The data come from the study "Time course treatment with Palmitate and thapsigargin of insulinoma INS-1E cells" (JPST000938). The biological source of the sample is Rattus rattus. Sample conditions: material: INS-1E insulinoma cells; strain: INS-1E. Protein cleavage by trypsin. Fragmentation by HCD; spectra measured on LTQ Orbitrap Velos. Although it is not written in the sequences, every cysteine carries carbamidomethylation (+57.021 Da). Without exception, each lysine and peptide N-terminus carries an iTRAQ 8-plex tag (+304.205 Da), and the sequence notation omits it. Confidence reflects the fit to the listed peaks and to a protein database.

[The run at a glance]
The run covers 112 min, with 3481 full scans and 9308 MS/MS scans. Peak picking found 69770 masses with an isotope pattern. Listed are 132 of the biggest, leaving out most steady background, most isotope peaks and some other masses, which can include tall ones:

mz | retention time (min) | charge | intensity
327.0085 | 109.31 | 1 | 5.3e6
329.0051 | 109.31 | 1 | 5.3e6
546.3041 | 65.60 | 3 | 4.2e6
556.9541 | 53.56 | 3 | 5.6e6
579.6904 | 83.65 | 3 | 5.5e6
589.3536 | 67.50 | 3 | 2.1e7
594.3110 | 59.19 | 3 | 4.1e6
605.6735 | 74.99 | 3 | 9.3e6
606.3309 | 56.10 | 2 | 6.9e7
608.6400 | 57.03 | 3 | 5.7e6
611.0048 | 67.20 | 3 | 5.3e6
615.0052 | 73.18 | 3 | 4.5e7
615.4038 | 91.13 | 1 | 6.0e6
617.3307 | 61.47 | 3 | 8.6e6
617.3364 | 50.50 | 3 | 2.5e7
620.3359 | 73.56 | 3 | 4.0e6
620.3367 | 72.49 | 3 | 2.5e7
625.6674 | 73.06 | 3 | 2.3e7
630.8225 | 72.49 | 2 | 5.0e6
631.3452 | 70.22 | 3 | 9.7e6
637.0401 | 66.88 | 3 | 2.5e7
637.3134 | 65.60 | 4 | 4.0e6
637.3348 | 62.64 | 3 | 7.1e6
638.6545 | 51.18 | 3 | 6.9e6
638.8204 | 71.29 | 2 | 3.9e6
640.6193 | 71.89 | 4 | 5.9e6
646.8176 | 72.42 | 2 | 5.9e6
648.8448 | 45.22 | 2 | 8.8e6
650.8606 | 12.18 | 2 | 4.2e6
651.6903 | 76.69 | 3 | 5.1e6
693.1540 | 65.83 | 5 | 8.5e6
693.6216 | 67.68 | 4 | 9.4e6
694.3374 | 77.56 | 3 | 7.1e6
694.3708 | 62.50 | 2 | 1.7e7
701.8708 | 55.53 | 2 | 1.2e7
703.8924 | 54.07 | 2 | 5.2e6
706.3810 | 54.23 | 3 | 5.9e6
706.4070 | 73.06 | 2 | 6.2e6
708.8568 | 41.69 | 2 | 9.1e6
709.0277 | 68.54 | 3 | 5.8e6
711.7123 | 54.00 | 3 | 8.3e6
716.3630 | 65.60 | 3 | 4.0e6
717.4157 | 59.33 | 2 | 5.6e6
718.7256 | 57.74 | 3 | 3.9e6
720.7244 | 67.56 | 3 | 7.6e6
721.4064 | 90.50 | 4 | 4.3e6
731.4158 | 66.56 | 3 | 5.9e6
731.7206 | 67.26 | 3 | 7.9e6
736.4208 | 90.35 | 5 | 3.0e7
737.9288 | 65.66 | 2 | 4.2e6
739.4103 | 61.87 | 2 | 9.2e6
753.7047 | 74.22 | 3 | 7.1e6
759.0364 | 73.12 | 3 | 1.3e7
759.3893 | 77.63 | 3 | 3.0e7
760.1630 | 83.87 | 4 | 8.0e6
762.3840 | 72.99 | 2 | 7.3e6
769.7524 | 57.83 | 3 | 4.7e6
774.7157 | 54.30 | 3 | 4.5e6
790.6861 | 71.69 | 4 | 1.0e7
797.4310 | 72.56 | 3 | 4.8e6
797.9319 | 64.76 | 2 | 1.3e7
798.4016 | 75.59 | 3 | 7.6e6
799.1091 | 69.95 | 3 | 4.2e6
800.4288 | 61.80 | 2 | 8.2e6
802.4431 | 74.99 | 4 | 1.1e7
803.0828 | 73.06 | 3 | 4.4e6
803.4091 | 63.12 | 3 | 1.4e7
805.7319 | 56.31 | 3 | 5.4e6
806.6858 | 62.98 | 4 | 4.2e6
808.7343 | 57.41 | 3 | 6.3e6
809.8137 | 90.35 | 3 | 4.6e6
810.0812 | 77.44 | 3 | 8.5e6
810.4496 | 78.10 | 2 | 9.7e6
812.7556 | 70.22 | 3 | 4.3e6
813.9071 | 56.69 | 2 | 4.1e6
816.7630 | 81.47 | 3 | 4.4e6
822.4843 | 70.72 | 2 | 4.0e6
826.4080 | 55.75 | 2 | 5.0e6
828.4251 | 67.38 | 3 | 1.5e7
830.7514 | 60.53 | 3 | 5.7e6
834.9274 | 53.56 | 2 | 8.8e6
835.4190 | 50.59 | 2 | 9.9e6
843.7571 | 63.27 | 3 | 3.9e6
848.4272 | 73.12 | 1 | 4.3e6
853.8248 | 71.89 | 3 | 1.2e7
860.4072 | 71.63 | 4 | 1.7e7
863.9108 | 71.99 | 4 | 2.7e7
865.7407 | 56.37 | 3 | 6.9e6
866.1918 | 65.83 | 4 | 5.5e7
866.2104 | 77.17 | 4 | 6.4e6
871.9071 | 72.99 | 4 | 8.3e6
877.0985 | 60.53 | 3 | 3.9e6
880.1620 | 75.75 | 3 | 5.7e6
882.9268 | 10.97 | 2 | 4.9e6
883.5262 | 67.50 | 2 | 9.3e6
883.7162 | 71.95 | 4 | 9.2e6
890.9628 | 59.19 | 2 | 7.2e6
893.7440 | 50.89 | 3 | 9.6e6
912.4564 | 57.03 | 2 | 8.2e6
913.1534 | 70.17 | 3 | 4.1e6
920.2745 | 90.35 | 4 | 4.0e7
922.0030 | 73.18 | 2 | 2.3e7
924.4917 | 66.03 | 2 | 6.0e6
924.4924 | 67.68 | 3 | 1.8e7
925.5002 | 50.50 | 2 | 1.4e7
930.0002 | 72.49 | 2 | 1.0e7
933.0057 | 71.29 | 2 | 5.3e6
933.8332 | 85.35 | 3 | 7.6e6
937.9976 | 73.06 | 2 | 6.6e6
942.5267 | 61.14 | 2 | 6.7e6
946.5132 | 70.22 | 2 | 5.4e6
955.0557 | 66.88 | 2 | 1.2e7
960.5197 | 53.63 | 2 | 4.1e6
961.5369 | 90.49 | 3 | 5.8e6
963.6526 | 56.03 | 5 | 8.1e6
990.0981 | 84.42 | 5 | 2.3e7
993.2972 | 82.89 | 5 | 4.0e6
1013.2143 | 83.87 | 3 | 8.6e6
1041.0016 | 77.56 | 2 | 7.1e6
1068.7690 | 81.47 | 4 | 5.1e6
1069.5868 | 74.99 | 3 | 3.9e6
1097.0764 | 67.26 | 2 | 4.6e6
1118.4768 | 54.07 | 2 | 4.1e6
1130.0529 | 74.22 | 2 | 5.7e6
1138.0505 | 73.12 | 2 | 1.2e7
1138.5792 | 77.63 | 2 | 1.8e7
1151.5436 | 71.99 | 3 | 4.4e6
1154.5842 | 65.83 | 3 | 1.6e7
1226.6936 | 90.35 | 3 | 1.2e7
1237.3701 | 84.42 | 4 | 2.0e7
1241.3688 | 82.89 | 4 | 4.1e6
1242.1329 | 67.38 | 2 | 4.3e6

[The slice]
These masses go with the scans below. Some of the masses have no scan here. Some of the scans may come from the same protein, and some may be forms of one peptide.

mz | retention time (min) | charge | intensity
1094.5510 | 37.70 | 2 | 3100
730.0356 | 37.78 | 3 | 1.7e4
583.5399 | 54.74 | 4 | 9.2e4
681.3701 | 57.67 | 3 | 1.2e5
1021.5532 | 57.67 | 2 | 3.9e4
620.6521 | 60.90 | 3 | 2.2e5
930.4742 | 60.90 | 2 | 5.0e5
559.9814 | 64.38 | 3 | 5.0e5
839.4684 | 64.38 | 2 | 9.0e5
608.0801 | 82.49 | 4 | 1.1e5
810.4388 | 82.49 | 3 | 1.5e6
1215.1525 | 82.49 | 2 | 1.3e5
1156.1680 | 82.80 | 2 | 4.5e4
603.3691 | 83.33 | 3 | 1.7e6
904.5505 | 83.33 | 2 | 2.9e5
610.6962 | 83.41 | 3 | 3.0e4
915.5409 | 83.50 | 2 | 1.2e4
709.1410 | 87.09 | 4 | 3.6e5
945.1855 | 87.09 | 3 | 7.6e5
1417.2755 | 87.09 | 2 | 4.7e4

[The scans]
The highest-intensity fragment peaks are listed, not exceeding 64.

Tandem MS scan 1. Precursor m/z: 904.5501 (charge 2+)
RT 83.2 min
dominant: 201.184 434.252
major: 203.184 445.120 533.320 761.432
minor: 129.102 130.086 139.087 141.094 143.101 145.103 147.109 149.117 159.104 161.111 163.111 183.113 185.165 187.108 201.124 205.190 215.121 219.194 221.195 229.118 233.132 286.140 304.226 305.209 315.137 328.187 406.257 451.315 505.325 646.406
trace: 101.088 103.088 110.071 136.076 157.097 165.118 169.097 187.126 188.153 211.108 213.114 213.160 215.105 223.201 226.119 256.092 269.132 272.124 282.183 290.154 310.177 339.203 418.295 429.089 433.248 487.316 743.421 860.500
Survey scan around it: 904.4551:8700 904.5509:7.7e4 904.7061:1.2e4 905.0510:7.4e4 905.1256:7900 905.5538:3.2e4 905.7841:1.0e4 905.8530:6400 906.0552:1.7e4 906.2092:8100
Interpretation: EVLDVLDGVLK
Probability correct: 0.99
Other contenders: none close
Assignments: 434.252 [b1], 761.432 [b4], 533.320 [b2], 406.257 [a1], 328.187 [internal VLD], 505.325 [a2], 286.140 [internal LDG], 646.406 [b3], 451.315 [y1], 305.209 [tag ion], 272.124 [internal DGV], 860.500 [b5], 743.421 [b4-H2O]

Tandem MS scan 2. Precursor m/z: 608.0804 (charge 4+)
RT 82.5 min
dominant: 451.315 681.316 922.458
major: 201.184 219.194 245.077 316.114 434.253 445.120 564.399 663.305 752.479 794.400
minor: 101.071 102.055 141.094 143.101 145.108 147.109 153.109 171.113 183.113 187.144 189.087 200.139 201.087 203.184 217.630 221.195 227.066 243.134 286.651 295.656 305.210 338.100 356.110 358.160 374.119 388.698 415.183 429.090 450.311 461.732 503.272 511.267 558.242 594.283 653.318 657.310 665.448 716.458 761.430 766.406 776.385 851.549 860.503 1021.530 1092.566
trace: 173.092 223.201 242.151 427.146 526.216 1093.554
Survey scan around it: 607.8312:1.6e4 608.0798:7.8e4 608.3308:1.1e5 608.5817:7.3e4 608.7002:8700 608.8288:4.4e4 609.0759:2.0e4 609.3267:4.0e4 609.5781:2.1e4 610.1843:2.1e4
Interpretation: ECSLQVAEDELVSTLK
Probability correct: 0.99
Other contenders: none close
Assignments: 451.315 [y1], 922.458 [b5], 681.316 [b3], 663.305 [b3-H2O], 564.399 [y2], 434.253 [b1], 752.479 [y4], 245.077 [internal ED], 794.400 [b4], 316.114 [internal AED], 594.283 [b2], 1021.530 [b6], 665.448 [y3], 358.160 [internal DEL], 201.087 [internal AE], 851.549 [y5], 374.119 [internal EDE], 305.210 [tag ion], 776.385 [b4-H2O], 101.071 [imm Q], 102.055 [imm E], 356.110 [internal EDE-H2O], 766.406 [a4], 653.318 [a3], 415.183 [internal VAED], 1092.566 [b7], 171.113 [internal VA], 227.066 [internal ED-H2O], 243.134 [internal EL], 189.087 [internal ST], 242.151 [internal LQ], 173.092 [internal AE-CO], 1093.554 [b7 isotope]

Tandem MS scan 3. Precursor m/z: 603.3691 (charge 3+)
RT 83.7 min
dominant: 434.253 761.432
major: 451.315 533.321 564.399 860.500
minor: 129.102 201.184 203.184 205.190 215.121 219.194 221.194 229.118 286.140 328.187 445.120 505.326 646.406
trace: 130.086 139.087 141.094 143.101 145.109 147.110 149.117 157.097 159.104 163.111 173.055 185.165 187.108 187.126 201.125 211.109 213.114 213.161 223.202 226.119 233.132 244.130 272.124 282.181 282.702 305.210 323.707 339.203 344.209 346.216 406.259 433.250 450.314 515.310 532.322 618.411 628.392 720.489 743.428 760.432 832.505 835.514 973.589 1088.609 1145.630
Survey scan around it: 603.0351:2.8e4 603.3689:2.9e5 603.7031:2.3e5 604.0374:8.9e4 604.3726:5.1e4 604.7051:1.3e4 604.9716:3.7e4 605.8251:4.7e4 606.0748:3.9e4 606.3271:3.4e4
Same neutral mass as scan 1, at another charge and at about the same time. Shared peaks include that scan's b1, b2, b3, b4, b5 and y1.
Interpretation: EVLDVLDGVLK
Probability correct: 0.99
Other contenders: none close
Assignments: 761.432 [b4], 434.253 [b1], 533.321 [b2], 451.315 [y1], 564.399 [y2], 860.500 [b5], 646.406 [b3], 229.118 [internal LD], 129.102 [internal GV-CO], 505.326 [a2], 328.187 [internal VLD], 286.140 [internal LDG], 185.165 [internal VL-CO], 305.210 [tag ion], 406.259 [a1], 832.505 [a5], 720.489 [y4], 1145.630 [b8], 743.428 [b4-H2O], 213.161 [internal VL], 618.411 [a3], 515.310 [b2-H2O], 272.124 [internal DGV], 201.125 [internal LD-CO], 835.514 [y5], 157.097 [internal GV], 1088.609 [b7], 173.055 [internal DG], 282.702 [y2++], 628.392 [b3-H2O], 973.589 [b6]

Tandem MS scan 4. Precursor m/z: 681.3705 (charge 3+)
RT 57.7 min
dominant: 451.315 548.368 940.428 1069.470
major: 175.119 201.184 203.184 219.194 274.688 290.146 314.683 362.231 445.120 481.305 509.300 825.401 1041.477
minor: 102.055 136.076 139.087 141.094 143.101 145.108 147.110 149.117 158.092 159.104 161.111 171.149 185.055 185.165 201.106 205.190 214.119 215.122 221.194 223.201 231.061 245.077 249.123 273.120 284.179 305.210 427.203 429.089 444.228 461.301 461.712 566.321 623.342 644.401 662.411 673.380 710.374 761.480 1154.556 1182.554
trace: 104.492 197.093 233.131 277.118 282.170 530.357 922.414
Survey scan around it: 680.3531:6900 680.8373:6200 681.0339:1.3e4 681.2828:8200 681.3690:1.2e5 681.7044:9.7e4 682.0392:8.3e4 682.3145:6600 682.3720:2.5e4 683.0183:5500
Interpretation: GFGGSDDELVVNPK
Probability correct: 0.99
Other contenders: none close
Assignments: 1069.470 [b8], 548.368 [y2], 940.428 [b7], 451.315 [y1], 274.688 [y2++], 362.231 [b1], 509.300 [b2], 825.401 [b6], 1041.477 [a8], 481.305 [a2], 566.321 [b3], 623.342 [b4], 102.055 [imm E], 1182.554 [b9], 305.210 [tag ion], 245.077 [internal DE], 710.374 [b5], 1154.556 [a9], 662.411 [y3], 761.480 [y4], 231.061 [internal DD], 214.119 [internal VN], 644.401 [y3-H2O], 530.357 [y2-H2O], 922.414 [b7-H2O]

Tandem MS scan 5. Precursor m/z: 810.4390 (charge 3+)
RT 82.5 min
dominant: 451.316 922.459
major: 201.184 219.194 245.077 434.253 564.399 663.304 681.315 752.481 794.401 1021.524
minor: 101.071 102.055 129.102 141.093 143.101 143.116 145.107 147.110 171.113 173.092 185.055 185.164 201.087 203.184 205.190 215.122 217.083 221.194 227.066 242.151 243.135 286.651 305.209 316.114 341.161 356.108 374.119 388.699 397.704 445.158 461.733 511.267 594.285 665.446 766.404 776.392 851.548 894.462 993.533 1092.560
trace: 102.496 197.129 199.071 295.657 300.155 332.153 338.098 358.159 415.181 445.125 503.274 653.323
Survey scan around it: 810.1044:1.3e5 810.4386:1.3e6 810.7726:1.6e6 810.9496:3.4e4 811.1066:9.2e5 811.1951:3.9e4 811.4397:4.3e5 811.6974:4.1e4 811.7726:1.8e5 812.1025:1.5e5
The same neutral mass as scan 2, at another charge and at about the same time. Shared peaks include that scan's b5, b6, b7, y1, y2, y3, y4 and y5.
Interpretation: ECSLQVAEDELVSTLK
Probability correct: 0.99
Other contenders: none close
Assignments: 922.459 [b5], 451.316 [y1], 681.315 [b3], 434.253 [b1], 245.077 [internal ED], 794.401 [b4], 1021.524 [b6], 663.304 [b3-H2O], 752.481 [y4], 564.399 [y2], 201.087 [internal AE], 594.285 [b2], 316.114 [internal AED], 776.392 [b4-H2O], 227.066 [internal ED-H2O], 102.055 [imm E], 1092.560 [b7], 766.404 [a4], 171.113 [internal VA], 894.462 [a5], 101.071 [imm Q], 305.209 [tag ion], 665.446 [y3], 851.548 [y5], 173.092 [internal AE-CO], 374.119 [internal EDE], 356.108 [internal EDE-H2O], 217.083 [internal ED-CO], 445.158 [internal AEDE], 143.116 [internal VA-CO], 993.533 [a6], 242.151 [internal LQ], 243.135 [internal EL], 653.323 [a3], 358.159 [internal DEL], 415.181 [internal VAED], 300.155 [internal VAE]

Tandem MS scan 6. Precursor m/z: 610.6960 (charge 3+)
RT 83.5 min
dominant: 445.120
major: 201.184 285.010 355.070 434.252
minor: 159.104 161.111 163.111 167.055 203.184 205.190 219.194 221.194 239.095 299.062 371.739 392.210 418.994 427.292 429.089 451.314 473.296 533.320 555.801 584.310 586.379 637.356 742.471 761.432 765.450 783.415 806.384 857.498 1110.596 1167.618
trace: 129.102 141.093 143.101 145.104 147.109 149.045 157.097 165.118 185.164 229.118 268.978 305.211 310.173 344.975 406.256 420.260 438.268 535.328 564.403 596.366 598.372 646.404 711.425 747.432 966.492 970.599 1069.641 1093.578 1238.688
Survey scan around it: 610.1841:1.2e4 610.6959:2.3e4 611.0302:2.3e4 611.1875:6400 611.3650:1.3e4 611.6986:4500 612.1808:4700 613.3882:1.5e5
Compared with scan 1, the neutral mass is about 21.98 Da heavier. The peaks in common include that scan's b1, b2, b3, b4 and y1.
Interpretation: EVLDVLDGVLK plus a sodium ion in place of a proton (+21.982 Da), site not determined
Probability correct: 0.90
Other contenders: none close
Assignments: 434.252 [b1], 761.432 [b4], 533.320 [b2], 451.314 [y1], 1110.596 [b7], 857.498 [y5], 1167.618 [b8], 535.328 [y7++], 564.403 [y2], 305.211 [tag ion], 970.599 [y6], 1069.641 [y7], 406.256 [a1], 646.404 [b3]

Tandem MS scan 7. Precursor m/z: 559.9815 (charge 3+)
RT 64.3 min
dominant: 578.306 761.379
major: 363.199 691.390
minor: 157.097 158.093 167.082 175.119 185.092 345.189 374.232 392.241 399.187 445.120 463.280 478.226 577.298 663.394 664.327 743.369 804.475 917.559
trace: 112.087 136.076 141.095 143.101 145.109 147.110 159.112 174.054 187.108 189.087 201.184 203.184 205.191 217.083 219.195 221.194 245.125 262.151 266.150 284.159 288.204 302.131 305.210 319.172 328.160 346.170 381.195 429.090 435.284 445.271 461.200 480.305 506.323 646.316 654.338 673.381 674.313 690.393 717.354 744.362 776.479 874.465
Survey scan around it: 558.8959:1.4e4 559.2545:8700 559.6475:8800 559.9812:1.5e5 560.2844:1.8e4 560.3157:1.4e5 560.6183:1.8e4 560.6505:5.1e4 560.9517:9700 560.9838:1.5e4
Interpretation: SADLLLPSVDTSR
Probability correct: 0.99
Other contenders: none close
Assignments: 578.306 [b3], 761.379 [y7], 691.390 [b4], 363.199 [y3], 664.327 [y6], 175.119 [y1], 804.475 [b5], 917.559 [b6], 185.092 [internal PS], 663.394 [a4], 392.241 [b1], 577.298 [y5], 345.189 [y3-H2O], 157.097 [internal PS-CO], 743.369 [y7-H2O], 478.226 [y4], 167.082 [internal PS-H2O], 399.187 [internal PSVD], 463.280 [b2], 158.093 [y1-NH3], 744.362 [y7-NH3], 646.316 [y6-H2O], 776.479 [a5], 262.151 [y2], 874.465 [y8], 245.125 [y2-NH3], 266.150 [internal PSV-H2O], 381.195 [y7++], 461.200 [y4-NH3], 305.210 [tag ion], 445.271 [b2-H2O], 187.108 [internal SV], 189.087 [internal TS], 159.112 [internal SV-CO], 284.159 [internal PSV], 346.170 [y3-NH3], 217.083 [internal DT], 673.381 [b4-H2O], 112.087 [imm R-NH3], 435.284 [a2], 302.131 [internal SVD]

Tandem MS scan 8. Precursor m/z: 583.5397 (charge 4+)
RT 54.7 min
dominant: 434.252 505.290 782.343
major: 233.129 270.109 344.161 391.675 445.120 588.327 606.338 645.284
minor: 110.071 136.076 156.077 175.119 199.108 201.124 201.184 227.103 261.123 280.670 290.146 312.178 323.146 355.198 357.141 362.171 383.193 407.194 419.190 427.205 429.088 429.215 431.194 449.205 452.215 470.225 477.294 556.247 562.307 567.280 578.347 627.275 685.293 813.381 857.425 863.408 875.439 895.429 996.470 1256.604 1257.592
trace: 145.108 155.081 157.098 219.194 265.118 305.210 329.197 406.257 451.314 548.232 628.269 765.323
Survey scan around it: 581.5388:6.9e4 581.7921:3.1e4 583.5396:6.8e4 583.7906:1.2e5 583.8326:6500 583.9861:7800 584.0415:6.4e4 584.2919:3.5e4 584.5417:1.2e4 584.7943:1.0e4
Interpretation: GTPYWMAPEVINESGYGR
Probability correct: 0.60
Other contenders: none of these (0.40)
Assignments: 782.343 [y7], 344.161 [internal TPY-H2O], 391.675 [y7++], 136.076 [imm Y], 362.171 [internal TPY], 175.119 [y1], 895.429 [y8], 765.323 [y7-NH3], 305.210 [tag ion]

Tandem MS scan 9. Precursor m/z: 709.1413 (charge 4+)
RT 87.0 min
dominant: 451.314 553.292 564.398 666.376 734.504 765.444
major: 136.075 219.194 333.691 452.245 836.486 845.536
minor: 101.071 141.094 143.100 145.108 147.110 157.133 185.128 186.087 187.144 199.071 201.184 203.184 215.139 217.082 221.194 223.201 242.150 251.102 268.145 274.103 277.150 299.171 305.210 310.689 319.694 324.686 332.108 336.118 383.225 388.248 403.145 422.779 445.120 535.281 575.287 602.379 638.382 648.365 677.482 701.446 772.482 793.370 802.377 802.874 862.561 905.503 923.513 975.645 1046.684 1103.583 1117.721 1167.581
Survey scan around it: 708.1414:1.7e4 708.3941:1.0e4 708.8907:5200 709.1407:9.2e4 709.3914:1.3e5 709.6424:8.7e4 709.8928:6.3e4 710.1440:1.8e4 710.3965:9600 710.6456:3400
Interpretation: M[Oxidation]TLVASEDYGDTLAAIQGLLK
Probability correct: 0.99
Other contenders: none close
Assignments: 451.314 [y1], 666.376 [b3], 765.444 [b4], 564.398 [y2], 734.504 [y4], 553.292 [b2], 136.075 [imm Y], 452.245 [b1], 836.486 [b5], 845.536 [y5-NH3], 535.281 [b2-H2O], 862.561 [y5], 1167.581 [b8], 217.082 [internal SE], 332.108 [internal SED], 677.482 [y3], 701.446 [b4-CH4SO], 299.171 [internal IQG], 1046.684 [y7], 975.645 [y6], 305.210 [tag ion], 336.118 [internal DYG], 602.379 [b3-CH4SO], 274.103 [internal GDT], 403.145 [internal ASED], 638.382 [a3], 187.144 [internal TL-CO], 772.482 [b5-CH4SO], 199.071 [internal SE-H2O], 648.365 [b3-H2O], 242.150 [internal IQ], 1117.721 [y8], 185.128 [internal LA], 905.503 [b6-H2O], 215.139 [internal TL], 101.071 [imm Q], 186.087 [internal QG], 157.133 [internal LA-CO], 923.513 [b6], 1103.583 [b8-CH4SO]

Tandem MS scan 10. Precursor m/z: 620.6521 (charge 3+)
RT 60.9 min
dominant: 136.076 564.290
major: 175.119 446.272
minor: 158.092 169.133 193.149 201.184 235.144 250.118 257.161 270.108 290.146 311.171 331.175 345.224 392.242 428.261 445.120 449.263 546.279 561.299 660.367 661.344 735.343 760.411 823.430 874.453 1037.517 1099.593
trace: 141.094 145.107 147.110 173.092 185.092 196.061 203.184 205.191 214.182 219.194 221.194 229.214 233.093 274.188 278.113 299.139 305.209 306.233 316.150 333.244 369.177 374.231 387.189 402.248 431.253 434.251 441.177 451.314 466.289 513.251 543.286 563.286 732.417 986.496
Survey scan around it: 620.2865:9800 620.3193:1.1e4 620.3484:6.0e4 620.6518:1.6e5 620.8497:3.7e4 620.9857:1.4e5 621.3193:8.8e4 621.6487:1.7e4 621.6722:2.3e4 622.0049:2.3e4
Interpretation: SGDPVNYYVDTAVR
Probability correct: 0.99
Other contenders: none close
Assignments: 564.290 [b3], 136.076 [imm Y], 175.119 [y1], 446.272 [y4], 660.367 [y6], 561.299 [y5], 823.430 [y7], 874.453 [b6], 661.344 [b4], 449.263 [b2], 250.118 [internal NY-CO], 428.261 [y4-H2O], 257.161 [y2-NH3], 392.242 [b1], 546.279 [b3-H2O], 760.411 [b5], 270.108 [internal GDP], 158.092 [y1-NH3], 1037.517 [b7], 345.224 [y3], 311.171 [internal PVN], 278.113 [internal NY], 543.286 [y5-H2O], 369.177 [internal GDPV], 732.417 [a5], 986.496 [y8], 441.177 [internal NYY], 431.253 [b2-H2O], 274.188 [y2], 305.209 [tag ion], 316.150 [internal VDT], 387.189 [internal VDTA], 173.092 [internal TA]

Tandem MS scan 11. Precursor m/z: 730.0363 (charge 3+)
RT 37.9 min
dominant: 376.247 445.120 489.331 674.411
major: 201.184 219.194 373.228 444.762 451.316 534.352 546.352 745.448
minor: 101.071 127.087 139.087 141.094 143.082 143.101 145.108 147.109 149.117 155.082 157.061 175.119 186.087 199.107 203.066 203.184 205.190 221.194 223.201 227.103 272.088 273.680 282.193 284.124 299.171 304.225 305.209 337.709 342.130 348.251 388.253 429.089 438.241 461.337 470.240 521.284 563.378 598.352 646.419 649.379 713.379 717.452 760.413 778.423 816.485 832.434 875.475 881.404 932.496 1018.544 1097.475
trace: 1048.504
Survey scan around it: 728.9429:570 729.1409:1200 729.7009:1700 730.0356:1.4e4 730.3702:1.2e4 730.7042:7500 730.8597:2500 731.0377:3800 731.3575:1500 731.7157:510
Interpretation: ALGQAASDSSGPEDM[Oxidation]K
Probability correct: 0.99
Other contenders: none close
Assignments: 376.247 [b1], 674.411 [b4], 489.331 [b2], 745.448 [b5], 451.316 [y1], 546.352 [b3], 534.352 [y2-CH4SO], 649.379 [y3-CH4SO], 816.485 [b6], 342.130 [internal PED], 305.209 [tag ion], 598.352 [y2], 470.240 [y5++], 646.419 [a4], 713.379 [y3], 461.337 [a2], 875.475 [y5-CH4SO], 932.496 [y6-CH4SO], 717.452 [a5], 348.251 [a1], 438.241 [y5-CH4SO++], 778.423 [y4-CH4SO], 299.171 [internal LGQ], 1018.544 [b8], 284.124 [internal GPE], 101.071 [imm Q]

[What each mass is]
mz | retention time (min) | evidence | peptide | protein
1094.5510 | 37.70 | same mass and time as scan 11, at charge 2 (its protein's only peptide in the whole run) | ALGQAASDSSGPEDM[Oxidation]K | Nomo1 (rests on one peptide)
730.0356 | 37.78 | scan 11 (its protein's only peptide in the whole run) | ALGQAASDSSGPEDM[Oxidation]K | Nomo1 (rests on one peptide)
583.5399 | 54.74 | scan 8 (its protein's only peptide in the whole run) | GTPYWMAPEVINESGYGR (uncertain) | Map3k19, if the peptide is right (rests on one peptide)
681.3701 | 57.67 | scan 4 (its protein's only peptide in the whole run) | GFGGSDDELVVNPK | Depdc5 (rests on one peptide)
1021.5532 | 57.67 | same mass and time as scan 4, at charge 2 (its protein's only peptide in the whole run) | GFGGSDDELVVNPK | Depdc5 (rests on one peptide)
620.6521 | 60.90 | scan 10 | SGDPVNYYVDTAVR | Rps3
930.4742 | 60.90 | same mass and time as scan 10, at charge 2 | SGDPVNYYVDTAVR | Rps3
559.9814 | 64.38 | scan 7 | SADLLLPSVDTSR | Anks1a
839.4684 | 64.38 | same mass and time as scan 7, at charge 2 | SADLLLPSVDTSR | Anks1a
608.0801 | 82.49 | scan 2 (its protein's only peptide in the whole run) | ECSLQVAEDELVSTLK | Ubl4a (rests on one peptide)
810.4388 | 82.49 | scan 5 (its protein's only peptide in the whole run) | ECSLQVAEDELVSTLK | Ubl4a (rests on one peptide)
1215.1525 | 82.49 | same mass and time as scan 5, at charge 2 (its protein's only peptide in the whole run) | ECSLQVAEDELVSTLK | Ubl4a (rests on one peptide)
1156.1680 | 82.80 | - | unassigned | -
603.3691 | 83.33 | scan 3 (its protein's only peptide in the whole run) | EVLDVLDGVLK | Mrps27 (rests on one peptide)
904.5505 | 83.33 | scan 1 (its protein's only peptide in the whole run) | EVLDVLDGVLK | Mrps27 (rests on one peptide)
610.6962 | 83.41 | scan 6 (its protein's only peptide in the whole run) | EVLDVLDGVLK with a sodium ion in place of a proton (+21.982 Da); the site is not settled | Mrps27 (rests on one peptide)
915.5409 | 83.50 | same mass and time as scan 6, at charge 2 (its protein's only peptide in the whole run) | EVLDVLDGVLK with a sodium ion in place of a proton (+21.982 Da); the site is not settled | Mrps27 (rests on one peptide)
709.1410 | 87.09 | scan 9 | M[Oxidation]TLVASEDYGDTLAAIQGLLK | Sptan1
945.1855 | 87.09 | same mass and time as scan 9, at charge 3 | M[Oxidation]TLVASEDYGDTLAAIQGLLK | Sptan1
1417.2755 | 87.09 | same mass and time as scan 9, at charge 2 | M[Oxidation]TLVASEDYGDTLAAIQGLLK | Sptan1